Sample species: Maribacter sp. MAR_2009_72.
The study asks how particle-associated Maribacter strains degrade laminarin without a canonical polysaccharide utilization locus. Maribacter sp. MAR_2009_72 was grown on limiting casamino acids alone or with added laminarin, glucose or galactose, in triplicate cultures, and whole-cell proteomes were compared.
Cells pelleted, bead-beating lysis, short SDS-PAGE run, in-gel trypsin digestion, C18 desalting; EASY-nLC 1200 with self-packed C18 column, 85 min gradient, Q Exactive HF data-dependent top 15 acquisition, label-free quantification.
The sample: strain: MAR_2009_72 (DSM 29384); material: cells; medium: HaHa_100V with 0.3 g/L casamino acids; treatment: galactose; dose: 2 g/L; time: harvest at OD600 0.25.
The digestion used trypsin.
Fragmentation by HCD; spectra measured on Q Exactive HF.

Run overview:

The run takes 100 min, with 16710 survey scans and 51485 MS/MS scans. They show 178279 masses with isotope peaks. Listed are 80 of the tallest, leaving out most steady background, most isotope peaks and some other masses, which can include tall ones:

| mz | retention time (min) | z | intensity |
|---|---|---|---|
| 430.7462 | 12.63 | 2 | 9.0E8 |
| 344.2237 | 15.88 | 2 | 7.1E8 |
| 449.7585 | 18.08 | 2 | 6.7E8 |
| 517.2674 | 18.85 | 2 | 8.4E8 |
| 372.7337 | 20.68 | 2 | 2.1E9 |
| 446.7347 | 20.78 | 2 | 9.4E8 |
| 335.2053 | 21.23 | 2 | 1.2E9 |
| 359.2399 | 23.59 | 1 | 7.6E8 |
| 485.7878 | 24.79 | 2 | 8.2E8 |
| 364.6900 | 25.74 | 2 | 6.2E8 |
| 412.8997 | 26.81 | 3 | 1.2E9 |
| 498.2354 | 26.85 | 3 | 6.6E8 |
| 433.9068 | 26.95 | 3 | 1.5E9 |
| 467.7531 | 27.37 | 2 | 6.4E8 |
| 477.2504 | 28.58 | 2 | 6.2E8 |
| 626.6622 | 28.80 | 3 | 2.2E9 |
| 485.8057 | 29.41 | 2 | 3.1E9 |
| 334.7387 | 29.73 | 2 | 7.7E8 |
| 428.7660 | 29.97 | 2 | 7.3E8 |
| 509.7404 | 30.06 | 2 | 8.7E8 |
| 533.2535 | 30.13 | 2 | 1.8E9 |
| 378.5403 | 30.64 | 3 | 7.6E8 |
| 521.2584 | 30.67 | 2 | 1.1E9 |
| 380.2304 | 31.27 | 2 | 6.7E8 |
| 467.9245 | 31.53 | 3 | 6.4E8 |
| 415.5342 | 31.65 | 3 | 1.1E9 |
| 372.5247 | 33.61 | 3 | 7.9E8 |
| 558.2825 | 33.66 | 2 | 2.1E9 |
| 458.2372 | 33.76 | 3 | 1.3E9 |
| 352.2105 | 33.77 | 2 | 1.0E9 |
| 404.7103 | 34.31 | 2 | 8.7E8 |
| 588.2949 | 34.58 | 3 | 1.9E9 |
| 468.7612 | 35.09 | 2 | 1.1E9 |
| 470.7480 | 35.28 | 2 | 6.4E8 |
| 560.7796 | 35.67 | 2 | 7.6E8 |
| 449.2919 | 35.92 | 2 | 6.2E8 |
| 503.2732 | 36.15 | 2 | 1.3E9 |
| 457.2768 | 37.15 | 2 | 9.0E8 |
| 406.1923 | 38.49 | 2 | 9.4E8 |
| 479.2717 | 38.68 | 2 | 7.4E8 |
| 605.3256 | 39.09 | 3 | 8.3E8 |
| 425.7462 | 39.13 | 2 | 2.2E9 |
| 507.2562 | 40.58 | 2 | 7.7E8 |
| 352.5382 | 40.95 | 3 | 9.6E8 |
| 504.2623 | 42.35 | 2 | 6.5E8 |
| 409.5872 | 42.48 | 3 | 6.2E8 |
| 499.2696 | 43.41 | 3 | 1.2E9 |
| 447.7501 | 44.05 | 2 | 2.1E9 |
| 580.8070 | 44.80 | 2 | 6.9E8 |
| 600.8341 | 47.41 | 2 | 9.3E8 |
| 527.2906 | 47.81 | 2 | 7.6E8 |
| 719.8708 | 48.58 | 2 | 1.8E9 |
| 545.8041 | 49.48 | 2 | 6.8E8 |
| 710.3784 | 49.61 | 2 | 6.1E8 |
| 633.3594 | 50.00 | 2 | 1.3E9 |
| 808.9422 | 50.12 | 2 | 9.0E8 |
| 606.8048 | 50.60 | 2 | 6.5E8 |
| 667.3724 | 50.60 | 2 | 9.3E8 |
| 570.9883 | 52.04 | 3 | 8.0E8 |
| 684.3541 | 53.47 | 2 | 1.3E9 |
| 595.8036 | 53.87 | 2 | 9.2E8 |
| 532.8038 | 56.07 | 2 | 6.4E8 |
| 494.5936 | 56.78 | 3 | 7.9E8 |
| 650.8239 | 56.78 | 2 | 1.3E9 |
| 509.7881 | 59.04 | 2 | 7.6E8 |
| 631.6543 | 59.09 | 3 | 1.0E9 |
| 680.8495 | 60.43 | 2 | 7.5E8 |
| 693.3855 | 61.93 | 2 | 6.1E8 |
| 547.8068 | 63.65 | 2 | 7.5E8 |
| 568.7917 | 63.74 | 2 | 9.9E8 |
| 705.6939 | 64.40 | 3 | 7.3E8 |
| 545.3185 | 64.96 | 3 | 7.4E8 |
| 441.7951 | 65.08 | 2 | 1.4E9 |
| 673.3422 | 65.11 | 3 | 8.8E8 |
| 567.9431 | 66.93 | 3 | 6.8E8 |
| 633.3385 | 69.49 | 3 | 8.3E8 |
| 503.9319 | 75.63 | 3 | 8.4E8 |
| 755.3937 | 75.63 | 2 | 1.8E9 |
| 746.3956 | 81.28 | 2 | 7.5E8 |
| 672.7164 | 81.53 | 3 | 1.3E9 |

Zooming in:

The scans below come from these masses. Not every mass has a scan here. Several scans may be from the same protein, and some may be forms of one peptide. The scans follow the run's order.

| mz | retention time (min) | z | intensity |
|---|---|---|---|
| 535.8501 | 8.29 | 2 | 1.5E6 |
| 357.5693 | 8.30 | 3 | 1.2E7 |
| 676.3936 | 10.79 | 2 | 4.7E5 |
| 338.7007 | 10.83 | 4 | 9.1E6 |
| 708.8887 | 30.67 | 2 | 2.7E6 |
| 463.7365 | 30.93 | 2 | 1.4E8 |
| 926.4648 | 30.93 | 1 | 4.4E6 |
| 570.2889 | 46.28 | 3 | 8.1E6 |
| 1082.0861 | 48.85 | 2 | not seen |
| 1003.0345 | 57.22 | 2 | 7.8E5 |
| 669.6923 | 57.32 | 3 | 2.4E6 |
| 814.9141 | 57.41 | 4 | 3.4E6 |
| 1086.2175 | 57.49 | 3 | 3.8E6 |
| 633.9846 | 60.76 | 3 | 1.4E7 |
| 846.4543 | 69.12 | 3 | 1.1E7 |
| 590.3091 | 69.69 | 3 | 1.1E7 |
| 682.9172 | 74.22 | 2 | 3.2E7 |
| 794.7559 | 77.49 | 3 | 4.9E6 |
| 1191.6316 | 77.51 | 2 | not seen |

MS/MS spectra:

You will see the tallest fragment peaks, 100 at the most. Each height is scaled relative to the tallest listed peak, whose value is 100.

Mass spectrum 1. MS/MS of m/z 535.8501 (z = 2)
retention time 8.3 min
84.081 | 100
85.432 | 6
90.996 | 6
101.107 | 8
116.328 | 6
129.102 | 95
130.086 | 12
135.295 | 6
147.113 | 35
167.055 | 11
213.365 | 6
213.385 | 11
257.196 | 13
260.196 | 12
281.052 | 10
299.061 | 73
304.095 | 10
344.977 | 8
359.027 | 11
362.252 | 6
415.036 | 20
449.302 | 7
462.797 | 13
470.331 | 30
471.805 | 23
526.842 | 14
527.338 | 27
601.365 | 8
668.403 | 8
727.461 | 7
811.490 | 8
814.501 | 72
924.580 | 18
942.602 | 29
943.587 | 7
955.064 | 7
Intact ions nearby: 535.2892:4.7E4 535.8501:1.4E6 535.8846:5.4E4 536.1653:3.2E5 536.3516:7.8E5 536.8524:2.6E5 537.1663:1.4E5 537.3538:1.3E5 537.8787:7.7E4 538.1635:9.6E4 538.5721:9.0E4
Proposed peptide: KKSEKPLLK
Chance of being right: 0.99
Marked peaks:
147.11,y1+
260.20,y2+
470.33,y4+
727.46,y6+
814.50,y7+
942.60,y8+
471.81,y8++
257.20,b2+
601.37,b5+
811.49,b7+
924.58,b8+
462.80,b8++
129.10,y1-H2O+
130.09,y1-NH3+
101.11,a1+
526.84,precursor-H2O++
527.34,precursor-NH3++
84.08,K-NH3 immonium

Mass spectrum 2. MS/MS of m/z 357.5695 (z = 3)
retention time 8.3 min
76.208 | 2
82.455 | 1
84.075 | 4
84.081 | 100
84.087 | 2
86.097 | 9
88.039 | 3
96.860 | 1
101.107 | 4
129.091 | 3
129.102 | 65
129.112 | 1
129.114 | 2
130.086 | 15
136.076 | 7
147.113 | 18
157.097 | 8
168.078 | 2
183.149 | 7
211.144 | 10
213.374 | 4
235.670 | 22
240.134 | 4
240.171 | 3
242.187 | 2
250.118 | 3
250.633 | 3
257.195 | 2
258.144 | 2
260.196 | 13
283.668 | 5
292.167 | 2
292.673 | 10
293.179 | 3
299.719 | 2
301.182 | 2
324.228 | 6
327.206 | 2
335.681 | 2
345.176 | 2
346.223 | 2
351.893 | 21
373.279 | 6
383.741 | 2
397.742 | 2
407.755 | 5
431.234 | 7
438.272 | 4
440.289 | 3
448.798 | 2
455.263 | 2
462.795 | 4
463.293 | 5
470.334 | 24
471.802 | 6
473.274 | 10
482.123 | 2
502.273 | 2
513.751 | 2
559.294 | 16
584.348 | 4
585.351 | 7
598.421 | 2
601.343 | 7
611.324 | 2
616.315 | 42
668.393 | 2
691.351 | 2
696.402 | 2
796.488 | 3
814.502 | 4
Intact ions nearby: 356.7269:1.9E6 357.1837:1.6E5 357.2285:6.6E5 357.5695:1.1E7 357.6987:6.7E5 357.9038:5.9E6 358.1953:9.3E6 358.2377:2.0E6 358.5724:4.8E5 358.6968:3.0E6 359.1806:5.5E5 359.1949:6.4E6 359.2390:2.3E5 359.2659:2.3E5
The same neutral mass as scan 1, in a different charge state and at about the same time. Shared peaks include that scan's b2+, b8++, y1+, y2+, y4+, y7+ and y8++.
Proposed peptide: KKSEKPLLK
Chance of being right: 0.99
Marked peaks:
147.11,y1+
260.20,y2+
373.28,y3+
470.33,y4+
235.67,y4++
598.42,y5+
299.72,y5++
814.50,y7+
407.76,y7++
471.80,y8++
257.20,b2+
129.10,b2++
473.27,b4+
301.18,b5++
462.80,b8++
130.09,y1-NH3+
242.19,y2-H2O+
796.49,y7-H2O+
463.29,y8-NH3++
240.17,b2-NH3+
327.21,b3-NH3+
455.26,b4-H2O+
584.35,b5-NH3+
292.67,b5-NH3++
397.74,b7-NH3++
101.11,a1+
351.89,precursor-NH3+++
183.15,internal PL-CO
211.14,internal PL
240.13,internal EK-H2O
258.14,internal EK
324.23,internal PLL
345.18,internal KSE
84.08,K-NH3 immonium
86.10,L/I immonium
Probably mixed in: VGGAANAR (2+), giving b2+ 157.10, y4+ 431.23, y5+ 502.27, y6+ 559.29, y7+ 616.32

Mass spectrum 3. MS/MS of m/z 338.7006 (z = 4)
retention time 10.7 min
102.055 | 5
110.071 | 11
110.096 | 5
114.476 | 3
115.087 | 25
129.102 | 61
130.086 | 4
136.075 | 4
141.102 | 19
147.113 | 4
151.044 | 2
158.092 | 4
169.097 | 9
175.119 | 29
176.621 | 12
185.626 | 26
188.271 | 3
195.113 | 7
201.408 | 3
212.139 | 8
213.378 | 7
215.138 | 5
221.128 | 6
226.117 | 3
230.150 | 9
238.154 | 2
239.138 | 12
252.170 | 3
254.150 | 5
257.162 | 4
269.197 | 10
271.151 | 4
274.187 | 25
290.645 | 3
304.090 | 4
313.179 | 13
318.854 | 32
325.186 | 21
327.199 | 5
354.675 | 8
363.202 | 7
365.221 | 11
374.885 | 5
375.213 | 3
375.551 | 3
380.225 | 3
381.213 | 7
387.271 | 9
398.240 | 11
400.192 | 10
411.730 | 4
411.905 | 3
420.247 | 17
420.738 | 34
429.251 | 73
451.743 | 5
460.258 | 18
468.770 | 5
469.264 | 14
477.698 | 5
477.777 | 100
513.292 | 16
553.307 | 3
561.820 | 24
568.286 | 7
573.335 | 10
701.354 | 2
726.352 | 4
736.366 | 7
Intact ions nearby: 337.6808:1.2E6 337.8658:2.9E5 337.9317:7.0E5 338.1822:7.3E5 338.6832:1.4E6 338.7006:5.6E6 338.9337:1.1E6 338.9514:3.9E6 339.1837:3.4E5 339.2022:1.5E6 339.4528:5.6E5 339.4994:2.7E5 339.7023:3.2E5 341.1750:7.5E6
Proposed peptide: TKPAPQRGEIVR
Chance of being right: 0.99
Marked peaks:
175.12,y1+
274.19,y2+
387.27,y3+
573.34,y5+
365.22,y6++
429.25,y7++
477.78,y8++
318.85,y8+++
513.29,y9++
561.82,y10++
374.89,y10+++
230.15,b2+
327.20,b3+
398.24,b4+
158.09,y1-NH3+
257.16,y2-NH3+
185.63,y3-NH3++
420.25,y7-H2O++
420.74,y7-NH3++
468.77,y8-H2O++
469.26,y8-NH3++
553.31,y10-NH3++
212.14,b2-H2O+
380.23,b4-H2O+
381.21,b4-NH3+
141.10,internal PA-CO
169.10,internal PA
226.12,internal PQ
568.29,internal PQRGE
102.06,E immonium

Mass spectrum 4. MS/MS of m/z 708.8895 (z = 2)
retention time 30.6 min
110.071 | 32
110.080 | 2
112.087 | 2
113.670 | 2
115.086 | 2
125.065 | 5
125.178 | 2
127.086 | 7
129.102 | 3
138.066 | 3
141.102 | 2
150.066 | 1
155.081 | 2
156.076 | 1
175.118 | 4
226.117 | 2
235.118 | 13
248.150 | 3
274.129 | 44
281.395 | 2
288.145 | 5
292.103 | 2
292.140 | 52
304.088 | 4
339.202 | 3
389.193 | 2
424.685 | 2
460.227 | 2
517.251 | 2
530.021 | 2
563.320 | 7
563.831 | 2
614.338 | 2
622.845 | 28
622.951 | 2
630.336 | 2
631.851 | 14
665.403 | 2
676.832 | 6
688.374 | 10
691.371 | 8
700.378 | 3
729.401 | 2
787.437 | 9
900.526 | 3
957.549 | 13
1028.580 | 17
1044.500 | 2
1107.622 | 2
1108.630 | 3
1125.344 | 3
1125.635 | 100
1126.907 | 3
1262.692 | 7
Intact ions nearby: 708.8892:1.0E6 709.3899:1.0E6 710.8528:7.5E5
Proposed peptide: GPHPAGLVGTQINR
Chance of being right: 0.99
Marked peaks:
175.12,y1+
688.37,y6+
787.44,y7+
900.53,y8+
957.55,y9+
1028.58,y10+
1125.64,y11+
563.32,y11++
1262.69,y12+
631.85,y12++
155.08,b2+
292.14,b3+
389.19,b4+
460.23,b5+
517.25,b6+
630.34,b7+
729.40,b8+
1107.62,y11-H2O+
622.85,y12-H2O++
274.13,b3-H2O+
127.09,a2+
700.38,precursor-NH3++
226.12,internal PAG
235.12,internal PH
339.20,internal PAGL
110.07,H immonium
112.09,R-NH3 immonium

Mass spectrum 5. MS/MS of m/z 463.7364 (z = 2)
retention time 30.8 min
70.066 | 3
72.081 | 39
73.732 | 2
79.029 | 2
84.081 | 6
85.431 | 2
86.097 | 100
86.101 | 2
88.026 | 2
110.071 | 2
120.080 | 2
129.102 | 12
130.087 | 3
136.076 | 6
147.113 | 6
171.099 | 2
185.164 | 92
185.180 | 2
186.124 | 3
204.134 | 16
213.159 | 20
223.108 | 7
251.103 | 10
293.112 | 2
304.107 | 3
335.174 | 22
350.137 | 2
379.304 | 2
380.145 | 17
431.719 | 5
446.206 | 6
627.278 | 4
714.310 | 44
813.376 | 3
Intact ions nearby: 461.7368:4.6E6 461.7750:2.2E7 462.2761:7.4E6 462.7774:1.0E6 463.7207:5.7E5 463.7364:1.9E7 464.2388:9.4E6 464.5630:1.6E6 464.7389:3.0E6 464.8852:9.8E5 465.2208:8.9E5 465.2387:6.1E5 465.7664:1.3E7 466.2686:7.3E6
Proposed peptide: LVSYEMGK
Chance of being right: 0.99
Marked peaks:
147.11,y1+
204.13,y2+
335.17,y3+
627.28,y5+
714.31,y6+
813.38,y7+
213.16,b2+
129.10,y1-H2O+
130.09,y1-NH3+
186.12,y2-H2O+
446.21,y4-H2O+
185.16,a2+
223.11,internal SY-CO
251.10,internal SY
293.11,internal YE
380.15,internal SYE
72.08,V immonium
84.08,K-NH3 immonium
86.10,L/I immonium
136.08,Y immonium

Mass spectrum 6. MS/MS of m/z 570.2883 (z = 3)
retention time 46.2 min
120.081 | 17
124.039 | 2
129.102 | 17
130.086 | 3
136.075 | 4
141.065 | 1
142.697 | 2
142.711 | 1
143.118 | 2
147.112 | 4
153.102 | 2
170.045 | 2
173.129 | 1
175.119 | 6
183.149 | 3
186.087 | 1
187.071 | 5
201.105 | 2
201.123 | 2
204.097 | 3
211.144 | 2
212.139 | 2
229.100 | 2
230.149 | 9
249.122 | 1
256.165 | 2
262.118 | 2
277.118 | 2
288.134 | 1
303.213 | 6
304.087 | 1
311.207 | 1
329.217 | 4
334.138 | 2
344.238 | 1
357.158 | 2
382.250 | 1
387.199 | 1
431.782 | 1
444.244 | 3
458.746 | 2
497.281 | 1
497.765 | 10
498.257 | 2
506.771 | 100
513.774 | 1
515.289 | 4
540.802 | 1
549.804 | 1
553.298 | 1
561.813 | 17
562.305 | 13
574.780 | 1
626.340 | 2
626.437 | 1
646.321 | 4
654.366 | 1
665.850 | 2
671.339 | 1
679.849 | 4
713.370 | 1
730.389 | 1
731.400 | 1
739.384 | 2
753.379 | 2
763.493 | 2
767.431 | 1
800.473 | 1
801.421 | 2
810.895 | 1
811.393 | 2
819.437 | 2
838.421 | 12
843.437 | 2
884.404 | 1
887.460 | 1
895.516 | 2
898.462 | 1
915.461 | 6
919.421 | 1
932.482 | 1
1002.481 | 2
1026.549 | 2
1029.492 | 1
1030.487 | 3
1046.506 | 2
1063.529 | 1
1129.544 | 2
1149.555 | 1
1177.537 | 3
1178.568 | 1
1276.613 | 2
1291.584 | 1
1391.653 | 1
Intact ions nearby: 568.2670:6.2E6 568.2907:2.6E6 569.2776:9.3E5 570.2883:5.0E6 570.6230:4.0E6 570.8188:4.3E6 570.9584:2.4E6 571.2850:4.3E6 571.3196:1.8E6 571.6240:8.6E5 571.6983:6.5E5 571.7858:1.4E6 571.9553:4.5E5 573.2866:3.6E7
Proposed peptide: unassigned

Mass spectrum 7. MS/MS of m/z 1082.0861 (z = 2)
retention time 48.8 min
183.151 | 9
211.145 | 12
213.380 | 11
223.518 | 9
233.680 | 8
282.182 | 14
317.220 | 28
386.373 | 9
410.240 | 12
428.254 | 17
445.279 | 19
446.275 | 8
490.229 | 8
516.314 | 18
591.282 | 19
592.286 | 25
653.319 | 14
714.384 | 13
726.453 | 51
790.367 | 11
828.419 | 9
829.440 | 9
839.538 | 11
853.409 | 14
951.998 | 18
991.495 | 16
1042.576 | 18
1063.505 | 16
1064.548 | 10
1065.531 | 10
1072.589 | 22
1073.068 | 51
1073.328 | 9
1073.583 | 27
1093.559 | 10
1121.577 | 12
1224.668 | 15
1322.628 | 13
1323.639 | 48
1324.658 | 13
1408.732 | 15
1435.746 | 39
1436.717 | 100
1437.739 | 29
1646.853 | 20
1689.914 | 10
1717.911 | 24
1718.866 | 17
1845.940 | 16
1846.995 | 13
Proposed peptide: RQTNTINYTTELPLAQGIK via the M+2 peak
Chance of being right: 0.80
Other possibilities: RQTNTIN[Deamidated]YTTELPLAQGIK via the M+1 peak 0.05
Marked peaks (first sequence):
317.22,y3+
445.28,y4+
516.31,y5+
726.45,y7+
839.54,y8+
714.38,b6+
828.42,b7+
991.50,b8+
1322.63,b11+
1435.75,b12+
428.25,y4-NH3+
653.32,b11-NH3++
1072.59,precursor-NH3++
282.18,internal PLA
410.24,internal PLAQ
1323.64,b11+ isotope

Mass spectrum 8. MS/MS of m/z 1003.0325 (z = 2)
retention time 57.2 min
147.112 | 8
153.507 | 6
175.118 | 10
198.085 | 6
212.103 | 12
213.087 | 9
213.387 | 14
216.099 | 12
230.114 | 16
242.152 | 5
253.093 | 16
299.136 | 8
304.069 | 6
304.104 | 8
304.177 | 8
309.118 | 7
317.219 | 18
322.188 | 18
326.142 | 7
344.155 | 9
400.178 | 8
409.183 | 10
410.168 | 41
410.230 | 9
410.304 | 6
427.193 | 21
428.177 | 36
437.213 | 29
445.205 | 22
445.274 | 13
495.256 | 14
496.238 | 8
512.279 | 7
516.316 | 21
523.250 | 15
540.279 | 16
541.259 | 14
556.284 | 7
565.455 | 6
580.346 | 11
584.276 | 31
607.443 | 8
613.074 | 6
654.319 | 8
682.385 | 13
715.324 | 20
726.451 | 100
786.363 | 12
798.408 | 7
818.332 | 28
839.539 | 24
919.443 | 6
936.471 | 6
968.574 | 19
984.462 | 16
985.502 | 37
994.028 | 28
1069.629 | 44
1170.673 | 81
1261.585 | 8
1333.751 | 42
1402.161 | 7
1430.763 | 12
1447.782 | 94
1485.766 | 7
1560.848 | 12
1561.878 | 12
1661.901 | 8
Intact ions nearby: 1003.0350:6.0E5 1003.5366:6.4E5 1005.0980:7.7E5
Proposed peptide: QTNTINYTTELPLAQGIK
Chance of being right: 0.99
Marked peaks:
147.11,y1+
317.22,y3+
445.27,y4+
516.32,y5+
726.45,y7+
839.54,y8+
968.57,y9+
1069.63,y10+
1170.67,y11+
1333.75,y12+
1447.78,y13+
1560.85,y14+
1661.90,y15+
230.11,b2+
344.16,b3+
445.21,b4+
1430.76,y13-NH3+
212.10,b2-H2O+
213.09,b2-NH3+
326.14,b3-H2O+
427.19,b4-H2O+
428.18,b4-NH3+
540.28,b5-H2O+
541.26,b5-NH3+
654.32,b6-H2O+
1261.59,b11-H2O+
994.03,precursor-H2O++
216.10,internal TN
580.35,internal PLAQGI

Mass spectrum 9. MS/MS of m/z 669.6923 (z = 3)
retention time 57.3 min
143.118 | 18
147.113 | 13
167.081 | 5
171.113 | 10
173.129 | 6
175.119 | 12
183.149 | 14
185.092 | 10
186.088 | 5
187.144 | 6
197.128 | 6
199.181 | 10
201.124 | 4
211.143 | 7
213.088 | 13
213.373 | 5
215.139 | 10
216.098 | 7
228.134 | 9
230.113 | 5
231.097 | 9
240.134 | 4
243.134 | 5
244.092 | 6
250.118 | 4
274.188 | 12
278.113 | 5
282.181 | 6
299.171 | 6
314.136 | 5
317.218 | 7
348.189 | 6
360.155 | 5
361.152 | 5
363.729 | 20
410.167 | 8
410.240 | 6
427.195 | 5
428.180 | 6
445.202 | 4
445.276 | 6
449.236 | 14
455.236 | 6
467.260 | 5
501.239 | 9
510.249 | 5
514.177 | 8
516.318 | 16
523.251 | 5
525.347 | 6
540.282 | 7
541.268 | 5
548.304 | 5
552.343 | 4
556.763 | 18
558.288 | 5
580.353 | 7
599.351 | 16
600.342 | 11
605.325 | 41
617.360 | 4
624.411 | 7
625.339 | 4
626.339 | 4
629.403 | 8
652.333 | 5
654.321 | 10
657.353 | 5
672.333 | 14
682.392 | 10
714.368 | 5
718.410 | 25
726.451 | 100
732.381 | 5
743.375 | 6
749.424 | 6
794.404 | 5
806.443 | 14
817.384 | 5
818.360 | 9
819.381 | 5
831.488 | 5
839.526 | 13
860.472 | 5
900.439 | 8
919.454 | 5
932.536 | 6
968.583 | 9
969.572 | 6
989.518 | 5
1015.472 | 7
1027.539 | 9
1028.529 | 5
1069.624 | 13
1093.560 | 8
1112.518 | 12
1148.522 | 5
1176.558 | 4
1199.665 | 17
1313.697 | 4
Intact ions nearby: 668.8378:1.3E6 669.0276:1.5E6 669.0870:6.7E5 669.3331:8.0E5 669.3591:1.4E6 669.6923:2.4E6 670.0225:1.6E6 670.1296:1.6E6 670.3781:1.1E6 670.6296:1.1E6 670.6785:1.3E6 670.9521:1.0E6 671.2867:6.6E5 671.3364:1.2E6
Proposed peptide: QTNTINYTTELPLAQGIK via the M+2 peak
Chance of being right: 0.99
Marked peaks:
147.11,y1+
317.22,y3+
445.28,y4+
516.32,y5+
629.40,y6+
726.45,y7+
363.73,y7++
968.58,y9+
1069.62,y10+
626.34,y17+++
230.11,b2+
445.20,b4+
558.29,b5+
672.33,b6+
213.09,b2-NH3+
427.20,b4-H2O+
428.18,b4-NH3+
540.28,b5-H2O+
654.32,b6-H2O+
817.38,b7-H2O+
818.36,b7-NH3+
1148.52,b10-H2O+
282.18,internal PLA
299.17,internal QGI
410.24,internal PLAQ
467.26,internal PLAQG

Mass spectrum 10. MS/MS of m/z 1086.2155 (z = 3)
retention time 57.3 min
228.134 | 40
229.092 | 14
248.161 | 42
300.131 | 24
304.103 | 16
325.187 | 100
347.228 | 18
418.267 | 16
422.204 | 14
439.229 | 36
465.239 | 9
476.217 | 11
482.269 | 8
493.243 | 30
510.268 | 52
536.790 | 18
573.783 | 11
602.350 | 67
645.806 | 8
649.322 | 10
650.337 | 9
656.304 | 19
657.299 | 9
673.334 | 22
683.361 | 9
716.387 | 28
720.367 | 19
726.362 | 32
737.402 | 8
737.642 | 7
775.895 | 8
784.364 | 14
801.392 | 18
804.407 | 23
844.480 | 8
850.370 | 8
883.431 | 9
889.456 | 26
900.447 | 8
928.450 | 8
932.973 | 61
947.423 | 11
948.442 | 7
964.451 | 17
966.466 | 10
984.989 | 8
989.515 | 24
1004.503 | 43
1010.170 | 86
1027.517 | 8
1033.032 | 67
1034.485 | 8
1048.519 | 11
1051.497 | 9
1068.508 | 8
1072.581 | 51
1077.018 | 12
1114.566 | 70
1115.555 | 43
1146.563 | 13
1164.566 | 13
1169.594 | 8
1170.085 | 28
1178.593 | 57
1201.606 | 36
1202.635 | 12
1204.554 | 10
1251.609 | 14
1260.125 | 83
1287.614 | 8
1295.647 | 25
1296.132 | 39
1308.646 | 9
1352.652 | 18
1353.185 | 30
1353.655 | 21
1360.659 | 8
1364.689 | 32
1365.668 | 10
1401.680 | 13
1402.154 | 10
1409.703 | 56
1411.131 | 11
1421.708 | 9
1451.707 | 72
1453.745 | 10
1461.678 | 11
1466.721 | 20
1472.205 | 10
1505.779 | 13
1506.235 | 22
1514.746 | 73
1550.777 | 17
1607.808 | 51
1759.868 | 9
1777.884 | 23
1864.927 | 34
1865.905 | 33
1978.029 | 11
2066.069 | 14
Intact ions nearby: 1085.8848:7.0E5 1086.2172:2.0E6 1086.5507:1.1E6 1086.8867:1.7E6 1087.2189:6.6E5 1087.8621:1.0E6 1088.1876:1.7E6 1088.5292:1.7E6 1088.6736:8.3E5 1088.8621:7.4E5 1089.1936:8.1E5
Proposed peptide: NLPINNAYQYSISGLGVSYEGGNKNPSAVTK via the M+1 peak
Chance of being right: 0.99
Marked peaks:
248.16,y2+
347.23,y3+
418.27,y4+
602.35,y6+
716.39,y7+
844.48,y8+
1072.58,y11+
536.79,y11++
1201.61,y12+
1364.69,y13+
1451.71,y14+
726.36,y14++
1550.78,y15+
775.90,y15++
1607.81,y16+
804.41,y16++
1777.88,y18+
889.46,y18++
1864.93,y19+
932.97,y19++
1978.03,y20+
989.52,y20++
1033.03,y21++
1114.57,y22++
1178.59,y23++
1260.13,y24++
1295.65,y25++
1352.65,y26++
1409.70,y27++
1514.75,y29++
1010.17,y29+++
228.13,b2+
325.19,b3+
737.40,b7+
900.45,b8+
1759.87,y18-H2O+
1169.59,y23-H2O++
1170.09,y23-NH3++
1251.61,y24-NH3++
1506.24,y29-NH3++
649.32,b6-NH3+
720.37,b7-NH3+
883.43,b8-NH3+
1461.68,b13-NH3+
229.09,internal NN
300.13,internal NNA
439.23,internal PINN
510.27,internal PINNA
673.33,internal PINNAY

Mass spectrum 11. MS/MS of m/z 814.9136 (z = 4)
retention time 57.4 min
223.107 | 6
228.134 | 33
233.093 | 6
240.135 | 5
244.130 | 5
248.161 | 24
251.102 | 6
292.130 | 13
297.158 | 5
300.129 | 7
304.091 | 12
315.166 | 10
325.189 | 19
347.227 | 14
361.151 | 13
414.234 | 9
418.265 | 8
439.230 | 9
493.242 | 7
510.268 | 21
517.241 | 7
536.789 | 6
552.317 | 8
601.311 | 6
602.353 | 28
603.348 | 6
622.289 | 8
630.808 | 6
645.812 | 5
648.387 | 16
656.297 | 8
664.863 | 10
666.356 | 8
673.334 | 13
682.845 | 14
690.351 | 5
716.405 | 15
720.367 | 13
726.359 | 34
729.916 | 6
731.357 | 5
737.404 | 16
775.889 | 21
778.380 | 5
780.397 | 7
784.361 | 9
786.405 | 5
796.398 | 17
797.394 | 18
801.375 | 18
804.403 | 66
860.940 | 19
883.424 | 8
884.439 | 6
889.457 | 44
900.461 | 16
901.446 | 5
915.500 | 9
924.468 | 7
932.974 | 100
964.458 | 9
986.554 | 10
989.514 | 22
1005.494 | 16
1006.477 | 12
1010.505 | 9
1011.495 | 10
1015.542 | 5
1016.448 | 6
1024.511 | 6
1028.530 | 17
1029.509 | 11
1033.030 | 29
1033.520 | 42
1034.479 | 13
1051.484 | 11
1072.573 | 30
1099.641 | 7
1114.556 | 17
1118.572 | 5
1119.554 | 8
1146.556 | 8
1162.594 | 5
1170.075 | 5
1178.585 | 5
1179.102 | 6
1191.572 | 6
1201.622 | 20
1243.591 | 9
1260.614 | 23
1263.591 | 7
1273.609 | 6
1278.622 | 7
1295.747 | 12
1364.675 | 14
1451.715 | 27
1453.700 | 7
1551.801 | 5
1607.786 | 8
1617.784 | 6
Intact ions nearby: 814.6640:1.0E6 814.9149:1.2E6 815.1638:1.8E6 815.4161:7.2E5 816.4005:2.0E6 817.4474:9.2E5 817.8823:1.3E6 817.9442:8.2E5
Proposed peptide: NLPINNAYQYSISGLGVSYEGGNKNPSAVTK via the M+1 peak
Chance of being right: 0.99
Marked peaks:
248.16,y2+
347.23,y3+
418.27,y4+
602.35,y6+
716.41,y7+
1015.54,y10+
1072.57,y11+
536.79,y11++
1201.62,y12+
601.31,y12++
1364.68,y13+
682.85,y13++
1451.72,y14+
726.36,y14++
775.89,y15++
1607.79,y16+
804.40,y16++
860.94,y17++
889.46,y18++
932.97,y19++
989.51,y20++
1033.03,y21++
1114.56,y22++
1178.59,y23++
228.13,b2+
325.19,b3+
552.32,b5+
666.36,b6+
737.40,b7+
900.46,b8+
1028.53,b9+
1191.57,b10+
1278.62,b11+
414.23,y8-NH3++
924.47,y19-NH3++
1024.51,y21-NH3++
1170.08,y23-NH3++
720.37,b7-NH3+
883.42,b8-NH3+
1010.51,b9-H2O+
1011.50,b9-NH3+
1260.61,b11-H2O+
223.11,internal YS-CO
233.09,internal YS-H2O
244.13,internal GVS
251.10,internal YS
292.13,internal YQ
300.13,internal NNA
315.17,internal SGLG
439.23,internal PINN
510.27,internal PINNA
673.33,internal PINNAY

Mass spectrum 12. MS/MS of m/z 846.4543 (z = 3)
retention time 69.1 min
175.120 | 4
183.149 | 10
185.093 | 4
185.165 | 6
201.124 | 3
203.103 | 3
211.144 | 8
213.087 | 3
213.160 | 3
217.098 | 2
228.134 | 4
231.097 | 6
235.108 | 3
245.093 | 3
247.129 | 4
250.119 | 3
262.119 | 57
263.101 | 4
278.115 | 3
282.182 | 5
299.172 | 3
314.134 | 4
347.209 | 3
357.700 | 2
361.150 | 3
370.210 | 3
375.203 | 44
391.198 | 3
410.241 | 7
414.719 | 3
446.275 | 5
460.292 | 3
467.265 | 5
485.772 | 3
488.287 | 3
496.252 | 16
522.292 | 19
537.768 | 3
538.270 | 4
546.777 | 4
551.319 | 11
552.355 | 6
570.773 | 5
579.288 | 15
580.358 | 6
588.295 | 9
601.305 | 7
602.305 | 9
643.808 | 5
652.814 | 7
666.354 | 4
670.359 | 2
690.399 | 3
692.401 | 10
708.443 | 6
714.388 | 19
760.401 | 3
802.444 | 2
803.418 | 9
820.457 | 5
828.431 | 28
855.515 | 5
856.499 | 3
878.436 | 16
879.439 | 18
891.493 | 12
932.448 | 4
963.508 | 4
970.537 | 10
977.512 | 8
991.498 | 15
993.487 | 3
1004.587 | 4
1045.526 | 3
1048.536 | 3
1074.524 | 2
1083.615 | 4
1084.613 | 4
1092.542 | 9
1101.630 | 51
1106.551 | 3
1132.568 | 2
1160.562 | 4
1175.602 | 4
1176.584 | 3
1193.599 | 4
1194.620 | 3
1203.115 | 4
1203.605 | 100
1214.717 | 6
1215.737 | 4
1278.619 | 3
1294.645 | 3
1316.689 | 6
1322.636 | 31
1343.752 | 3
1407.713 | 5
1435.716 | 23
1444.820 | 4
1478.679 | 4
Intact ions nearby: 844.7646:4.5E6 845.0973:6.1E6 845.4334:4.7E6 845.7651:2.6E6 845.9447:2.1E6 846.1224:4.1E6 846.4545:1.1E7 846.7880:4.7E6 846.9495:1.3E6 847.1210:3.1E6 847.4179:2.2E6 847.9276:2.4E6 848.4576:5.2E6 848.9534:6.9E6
Proposed peptide: RQTNTINYTTELPLAQGIKFDL via the M+1 peak
Chance of being right: 0.70
Other possibilities: RQTNTINYTTELPLAQGIKFDI via the M+1 peak 0.30
Marked peaks (first sequence):
247.13,y2+
522.29,y4+
692.40,y6+
820.46,y7+
891.49,y8+
1004.59,y9+
1101.63,y10+
551.32,y10++
1214.72,y11+
1343.75,y12+
1444.82,y13+
601.31,b5+
714.39,b6+
357.70,b6++
828.43,b7+
414.72,b7++
991.50,b8+
496.25,b8++
1092.54,b9+
546.78,b9++
1193.60,b10+
1322.64,b11+
1435.72,b12+
1203.12,b21++
802.44,y7-H2O+
1083.62,y10-H2O+
1084.61,y10-NH3+
1074.52,b9-H2O+
537.77,b9-H2O++
588.30,b10-H2O++
652.81,b11-H2O++
1194.62,b21-NH3++
963.51,a8+
1294.65,a11+
183.15,internal LP-CO
185.09,internal TT-H2O
203.10,internal TT
211.14,internal LP
213.09,internal TE-H2O
228.13,internal IN
231.10,internal TE
235.11,internal FD-CO
250.12,internal NY-CO
263.10,internal FD
278.12,internal NY
282.18,internal PLA
299.17,internal QGI
370.21,internal LAQG
391.20,internal INY
410.24,internal PLAQ
446.28,internal GIKF
467.27,internal PLAQG
538.27,b9-H2O++ isotope
602.31,b5+ isotope

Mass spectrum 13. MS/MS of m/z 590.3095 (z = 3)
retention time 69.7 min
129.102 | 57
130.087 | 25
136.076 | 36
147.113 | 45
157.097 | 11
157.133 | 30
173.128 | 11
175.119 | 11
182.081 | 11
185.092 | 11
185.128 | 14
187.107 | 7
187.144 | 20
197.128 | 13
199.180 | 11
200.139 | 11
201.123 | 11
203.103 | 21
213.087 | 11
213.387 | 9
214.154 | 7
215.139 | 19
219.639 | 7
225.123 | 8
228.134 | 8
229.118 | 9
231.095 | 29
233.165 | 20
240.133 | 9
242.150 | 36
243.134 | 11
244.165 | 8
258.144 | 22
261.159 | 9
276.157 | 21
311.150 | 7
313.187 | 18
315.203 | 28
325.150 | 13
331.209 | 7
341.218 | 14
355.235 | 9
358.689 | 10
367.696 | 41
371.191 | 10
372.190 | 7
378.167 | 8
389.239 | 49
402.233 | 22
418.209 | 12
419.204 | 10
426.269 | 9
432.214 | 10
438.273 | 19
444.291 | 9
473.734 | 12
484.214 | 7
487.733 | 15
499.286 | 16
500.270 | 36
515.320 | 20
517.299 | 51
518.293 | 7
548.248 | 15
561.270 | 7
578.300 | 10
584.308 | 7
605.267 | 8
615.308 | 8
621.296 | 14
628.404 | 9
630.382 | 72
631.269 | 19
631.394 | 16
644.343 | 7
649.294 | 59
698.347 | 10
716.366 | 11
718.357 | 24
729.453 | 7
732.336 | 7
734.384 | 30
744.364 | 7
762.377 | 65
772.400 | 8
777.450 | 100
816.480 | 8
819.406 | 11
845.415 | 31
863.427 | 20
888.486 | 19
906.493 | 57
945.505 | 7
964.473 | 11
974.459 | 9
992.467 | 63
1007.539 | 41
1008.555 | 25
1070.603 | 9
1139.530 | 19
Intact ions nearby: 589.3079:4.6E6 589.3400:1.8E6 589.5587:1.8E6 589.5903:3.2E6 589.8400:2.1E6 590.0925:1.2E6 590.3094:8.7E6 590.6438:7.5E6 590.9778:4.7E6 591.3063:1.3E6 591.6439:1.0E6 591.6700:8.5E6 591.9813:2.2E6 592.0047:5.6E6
Proposed peptide: FDRETLTEFLQLEK
Chance of being right: 0.99
Marked peaks:
147.11,y1+
276.16,y2+
389.24,y3+
517.30,y4+
630.38,y5+
777.45,y6+
906.49,y7+
1007.54,y8+
419.20,b3+
548.25,b4+
649.29,b5+
325.15,b5++
762.38,b6+
863.43,b7+
432.21,b7++
992.47,b8+
1139.53,b9+
129.10,y1-H2O+
130.09,y1-NH3+
258.14,y2-H2O+
499.29,y4-H2O+
500.27,y4-NH3+
888.49,y7-H2O+
744.36,b6-H2O+
845.42,b7-H2O+
974.46,b8-H2O+
487.73,b8-H2O++
561.27,b9-H2O++
621.30,a5+
734.38,a6+
964.47,a8+
584.31,precursor-H2O+++
187.14,internal TL-CO
197.13,internal TL-H2O
203.10,internal ET-CO
213.09,internal ET-H2O
214.15,internal LQ-CO
215.14,internal TL
225.12,internal LE-H2O
231.10,internal ET
233.17,internal FL-CO
242.15,internal LQ
243.13,internal LE
261.16,internal FL
355.24,internal LQL
371.19,internal QLE
378.17,internal TEF

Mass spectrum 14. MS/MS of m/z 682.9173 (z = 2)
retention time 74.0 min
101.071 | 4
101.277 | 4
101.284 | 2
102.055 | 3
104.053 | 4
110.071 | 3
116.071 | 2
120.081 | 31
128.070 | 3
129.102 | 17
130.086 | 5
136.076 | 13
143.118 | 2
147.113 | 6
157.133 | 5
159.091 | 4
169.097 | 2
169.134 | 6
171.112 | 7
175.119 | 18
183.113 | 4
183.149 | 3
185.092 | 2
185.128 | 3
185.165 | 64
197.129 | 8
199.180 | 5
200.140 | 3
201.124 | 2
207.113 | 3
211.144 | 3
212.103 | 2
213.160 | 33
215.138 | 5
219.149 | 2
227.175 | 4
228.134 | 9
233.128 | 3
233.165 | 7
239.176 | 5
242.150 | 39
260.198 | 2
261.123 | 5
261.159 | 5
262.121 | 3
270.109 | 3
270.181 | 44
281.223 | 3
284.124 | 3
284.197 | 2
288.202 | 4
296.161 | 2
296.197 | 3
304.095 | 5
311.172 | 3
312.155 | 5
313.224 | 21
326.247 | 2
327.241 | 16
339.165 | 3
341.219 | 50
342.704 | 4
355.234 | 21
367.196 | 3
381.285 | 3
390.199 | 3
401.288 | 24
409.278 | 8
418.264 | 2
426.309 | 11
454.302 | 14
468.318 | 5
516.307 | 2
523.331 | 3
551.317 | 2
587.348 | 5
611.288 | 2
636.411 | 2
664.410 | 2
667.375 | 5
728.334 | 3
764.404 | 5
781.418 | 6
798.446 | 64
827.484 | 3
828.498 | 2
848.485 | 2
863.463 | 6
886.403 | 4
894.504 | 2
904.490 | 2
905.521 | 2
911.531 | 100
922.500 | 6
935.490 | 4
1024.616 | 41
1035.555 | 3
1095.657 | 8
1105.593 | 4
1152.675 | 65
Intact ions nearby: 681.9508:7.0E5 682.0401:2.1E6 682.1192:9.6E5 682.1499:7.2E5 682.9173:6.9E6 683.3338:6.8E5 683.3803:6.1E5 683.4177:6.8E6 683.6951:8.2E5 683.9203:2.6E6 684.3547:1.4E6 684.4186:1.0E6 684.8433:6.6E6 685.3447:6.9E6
Proposed peptide: VLGAILNPADLLR
Chance of being right: 0.99
Marked peaks:
175.12,y1+
288.20,y2+
401.29,y3+
587.35,y5+
342.70,y6++
798.45,y7+
911.53,y8+
1024.62,y9+
1095.66,y10+
1152.68,y11+
213.16,b2+
270.18,b3+
341.22,b4+
454.30,b5+
667.38,y6-NH3+
781.42,y7-NH3+
894.50,y8-NH3+
185.17,a2+
313.22,a4+
426.31,a5+
143.12,internal LG-CO
157.13,internal AI-CO
169.10,internal PA
171.11,internal LG
185.13,internal AI
199.18,internal IL-CO
200.14,internal LN-CO
212.10,internal NP
227.18,internal IL
228.13,internal LN
242.15,internal LGA
284.12,internal PAD
355.23,internal LGAI

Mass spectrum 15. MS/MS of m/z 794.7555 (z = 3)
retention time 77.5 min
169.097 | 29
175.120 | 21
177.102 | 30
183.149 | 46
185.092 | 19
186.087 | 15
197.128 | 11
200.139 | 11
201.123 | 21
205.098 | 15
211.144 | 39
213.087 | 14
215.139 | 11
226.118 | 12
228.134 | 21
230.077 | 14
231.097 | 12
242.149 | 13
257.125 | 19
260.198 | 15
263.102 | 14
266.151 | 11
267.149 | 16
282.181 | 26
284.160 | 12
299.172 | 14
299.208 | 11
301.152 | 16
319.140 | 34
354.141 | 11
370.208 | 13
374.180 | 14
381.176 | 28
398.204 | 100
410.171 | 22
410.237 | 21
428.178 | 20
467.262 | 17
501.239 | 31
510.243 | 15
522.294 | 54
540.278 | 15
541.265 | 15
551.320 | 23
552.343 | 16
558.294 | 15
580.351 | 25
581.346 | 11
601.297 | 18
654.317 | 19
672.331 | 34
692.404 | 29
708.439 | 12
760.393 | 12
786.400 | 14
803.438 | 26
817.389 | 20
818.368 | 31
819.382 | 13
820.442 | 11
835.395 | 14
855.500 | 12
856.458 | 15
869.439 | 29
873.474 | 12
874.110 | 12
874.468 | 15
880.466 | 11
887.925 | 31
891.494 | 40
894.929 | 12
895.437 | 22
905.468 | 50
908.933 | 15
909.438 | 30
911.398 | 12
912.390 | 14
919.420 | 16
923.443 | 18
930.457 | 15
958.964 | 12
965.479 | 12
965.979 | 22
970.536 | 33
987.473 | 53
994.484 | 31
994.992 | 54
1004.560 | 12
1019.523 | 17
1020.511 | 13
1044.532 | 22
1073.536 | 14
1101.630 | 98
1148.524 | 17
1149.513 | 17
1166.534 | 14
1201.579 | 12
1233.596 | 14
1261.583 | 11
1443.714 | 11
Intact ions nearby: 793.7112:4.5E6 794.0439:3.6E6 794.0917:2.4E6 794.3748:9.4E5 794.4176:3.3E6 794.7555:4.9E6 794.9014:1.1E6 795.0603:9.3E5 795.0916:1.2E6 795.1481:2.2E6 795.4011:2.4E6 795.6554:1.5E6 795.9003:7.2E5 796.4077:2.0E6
Proposed peptide: QTNTINYTTELPLAQGIKFDL via the M+2 peak
Chance of being right: 0.70
Other possibilities: QTNTINYTTELPLAQGIKFDI via the M+2 peak 0.30
Marked peaks (first sequence):
522.29,y4+
692.40,y6+
891.49,y8+
1101.63,y10+
551.32,y10++
558.29,b5+
672.33,b6+
835.40,b7+
1166.53,b10+
803.44,y7-NH3+
873.47,y8-H2O+
874.47,y8-NH3+
213.09,b2-NH3+
428.18,b4-NH3+
540.28,b5-H2O+
541.27,b5-NH3+
654.32,b6-H2O+
817.39,b7-H2O+
818.37,b7-NH3+
919.42,b8-NH3+
1148.52,b10-H2O+
1149.51,b10-NH3+
257.13,internal AQG
282.18,internal PLA
299.17,internal QGI
299.21,internal GIK
370.21,internal LAQG
410.24,internal PLAQ
467.26,internal PLAQG

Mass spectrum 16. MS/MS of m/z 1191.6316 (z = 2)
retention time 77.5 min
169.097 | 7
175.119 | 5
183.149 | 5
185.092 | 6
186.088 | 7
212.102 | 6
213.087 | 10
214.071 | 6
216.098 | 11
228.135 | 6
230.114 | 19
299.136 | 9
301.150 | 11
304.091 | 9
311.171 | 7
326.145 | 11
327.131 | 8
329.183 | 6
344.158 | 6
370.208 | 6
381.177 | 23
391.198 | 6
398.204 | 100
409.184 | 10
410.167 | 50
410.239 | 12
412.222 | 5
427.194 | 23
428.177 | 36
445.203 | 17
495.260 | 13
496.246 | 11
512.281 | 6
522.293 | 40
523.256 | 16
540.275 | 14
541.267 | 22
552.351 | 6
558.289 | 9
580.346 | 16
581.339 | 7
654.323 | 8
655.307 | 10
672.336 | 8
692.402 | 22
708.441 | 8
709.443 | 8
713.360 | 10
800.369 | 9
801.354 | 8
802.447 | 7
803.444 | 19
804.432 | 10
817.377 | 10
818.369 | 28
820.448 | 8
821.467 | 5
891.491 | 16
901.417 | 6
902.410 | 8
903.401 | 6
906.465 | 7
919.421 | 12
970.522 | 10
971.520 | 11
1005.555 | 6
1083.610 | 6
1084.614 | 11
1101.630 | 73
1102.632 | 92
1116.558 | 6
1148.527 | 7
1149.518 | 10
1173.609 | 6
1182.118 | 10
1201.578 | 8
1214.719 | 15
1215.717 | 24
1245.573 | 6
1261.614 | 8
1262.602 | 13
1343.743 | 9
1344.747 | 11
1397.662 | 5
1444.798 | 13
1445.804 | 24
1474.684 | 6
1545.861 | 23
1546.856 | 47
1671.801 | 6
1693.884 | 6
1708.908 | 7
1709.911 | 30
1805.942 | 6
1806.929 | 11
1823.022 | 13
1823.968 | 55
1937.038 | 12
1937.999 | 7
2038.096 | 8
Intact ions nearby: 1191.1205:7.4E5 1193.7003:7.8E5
Proposed peptide: QTNTINYTTELPLAQGIKFDL via the M+2 peak
Chance of being right: 0.70
Other possibilities: QTNTINYTTELPLAQGIKFDI via the M+2 peak 0.30
Marked peaks (first sequence):
522.29,y4+
692.40,y6+
820.45,y7+
891.49,y8+
1101.63,y10+
1214.72,y11+
1343.74,y12+
1444.80,y13+
1545.86,y14+
1708.91,y15+
230.11,b2+
344.16,b3+
445.20,b4+
558.29,b5+
672.34,b6+
802.45,y7-H2O+
803.44,y7-NH3+
1083.61,y10-H2O+
1084.61,y10-NH3+
1805.94,y16-NH3+
212.10,b2-H2O+
213.09,b2-NH3+
326.15,b3-H2O+
327.13,b3-NH3+
427.19,b4-H2O+
428.18,b4-NH3+
540.28,b5-H2O+
541.27,b5-NH3+
654.32,b6-H2O+
655.31,b6-NH3+
817.38,b7-H2O+
818.37,b7-NH3+
919.42,b8-NH3+
1148.53,b10-H2O+
1149.52,b10-NH3+
1261.61,b11-H2O+
1262.60,b11-NH3+
1671.80,b15-NH3+
1116.56,b20-NH3++
1182.12,precursor-NH3++
186.09,internal QG
216.10,internal TN
228.14,internal IN
311.17,internal NTI-H2O
329.18,internal NTI
370.21,internal LAQG
391.20,internal INY
410.24,internal PLAQ
580.35,internal PLAQGI
1102.63,y10+ isotope
1215.72,y11+ isotope
1344.75,y12+ isotope
1445.80,y13+ isotope
1546.86,y14+ isotope
1709.91,y15+ isotope

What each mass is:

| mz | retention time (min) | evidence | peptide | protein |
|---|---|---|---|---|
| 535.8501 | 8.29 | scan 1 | KKSEKPLLK | - |
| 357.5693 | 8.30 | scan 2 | KKSEKPLLK | - |
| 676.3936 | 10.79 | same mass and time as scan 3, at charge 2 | TKPAPQRGEIVR | aldehyde dehydrogenase (NAD(+)) (A0A1H4KIS6) |
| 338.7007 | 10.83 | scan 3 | TKPAPQRGEIVR | aldehyde dehydrogenase (NAD(+)) (A0A1H4KIS6) |
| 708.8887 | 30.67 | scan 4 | GPHPAGLVGTQINR | - |
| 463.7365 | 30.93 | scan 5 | LVSYEMGK | aldehyde dehydrogenase (NAD(+)) (A0A1H4KIS6) |
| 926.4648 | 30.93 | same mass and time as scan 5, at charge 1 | LVSYEMGK | aldehyde dehydrogenase (NAD(+)) (A0A1H4KIS6) |
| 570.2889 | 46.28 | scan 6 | no label | - |
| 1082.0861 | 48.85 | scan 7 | RQTNTINYTTELPLAQGIK via the M+2 peak (uncertain) | a variant or close relative of aldehyde dehydrogenase (NAD(+)) (A0A1H4KIS6) |
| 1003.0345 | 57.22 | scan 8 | QTNTINYTTELPLAQGIK | a variant or close relative of aldehyde dehydrogenase (NAD(+)) (A0A1H4KIS6) |
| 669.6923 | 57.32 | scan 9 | QTNTINYTTELPLAQGIK via the M+2 peak | a variant or close relative of aldehyde dehydrogenase (NAD(+)) (A0A1H4KIS6) |
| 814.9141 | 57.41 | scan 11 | NLPINNAYQYSISGLGVSYEGGNKNPSAVTK via the M+1 peak | CarboxypepD_reg-like domain-containing protein (A0ABY0U925) |
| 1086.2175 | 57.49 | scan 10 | NLPINNAYQYSISGLGVSYEGGNKNPSAVTK via the M+1 peak | CarboxypepD_reg-like domain-containing protein (A0ABY0U925) |
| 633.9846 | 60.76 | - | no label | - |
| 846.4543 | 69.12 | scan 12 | RQTNTINYTTELPLAQGIKFDL via the M+1 peak (I or L uncertain) | a variant or close relative of aldehyde dehydrogenase (NAD(+)) (A0A1H4KIS6) |
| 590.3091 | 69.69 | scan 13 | FDRETLTEFLQLEK | CarboxypepD_reg-like domain-containing protein (A0ABY0U925) |
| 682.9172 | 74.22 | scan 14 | VLGAILNPADLLR | CarboxypepD_reg-like domain-containing protein (A0ABY0U925) |
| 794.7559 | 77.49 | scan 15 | QTNTINYTTELPLAQGIKFDL via the M+2 peak (I or L uncertain) | a variant or close relative of aldehyde dehydrogenase (NAD(+)) (A0A1H4KIS6) |
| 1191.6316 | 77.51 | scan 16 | QTNTINYTTELPLAQGIKFDL via the M+2 peak (I or L uncertain) | a variant or close relative of aldehyde dehydrogenase (NAD(+)) (A0A1H4KIS6) |

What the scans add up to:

- Scans 3, 5, 7, 8, 9, 12, 15 and 16: 6 peptides of aldehyde dehydrogenase (NAD(+)) (SAMN05192540_0941, A0A1H4KIS6, Maribacter dokdonensis) or of its close relatives.
- Scans 10, 11, 13 and 14: 3 peptides of CarboxypepD_reg-like domain-containing protein (SAMN05192545_1091, A0ABY0U925, Maribacter dokdonensis). These scans cover residues 127-170 and 200-213 of its 256 residues.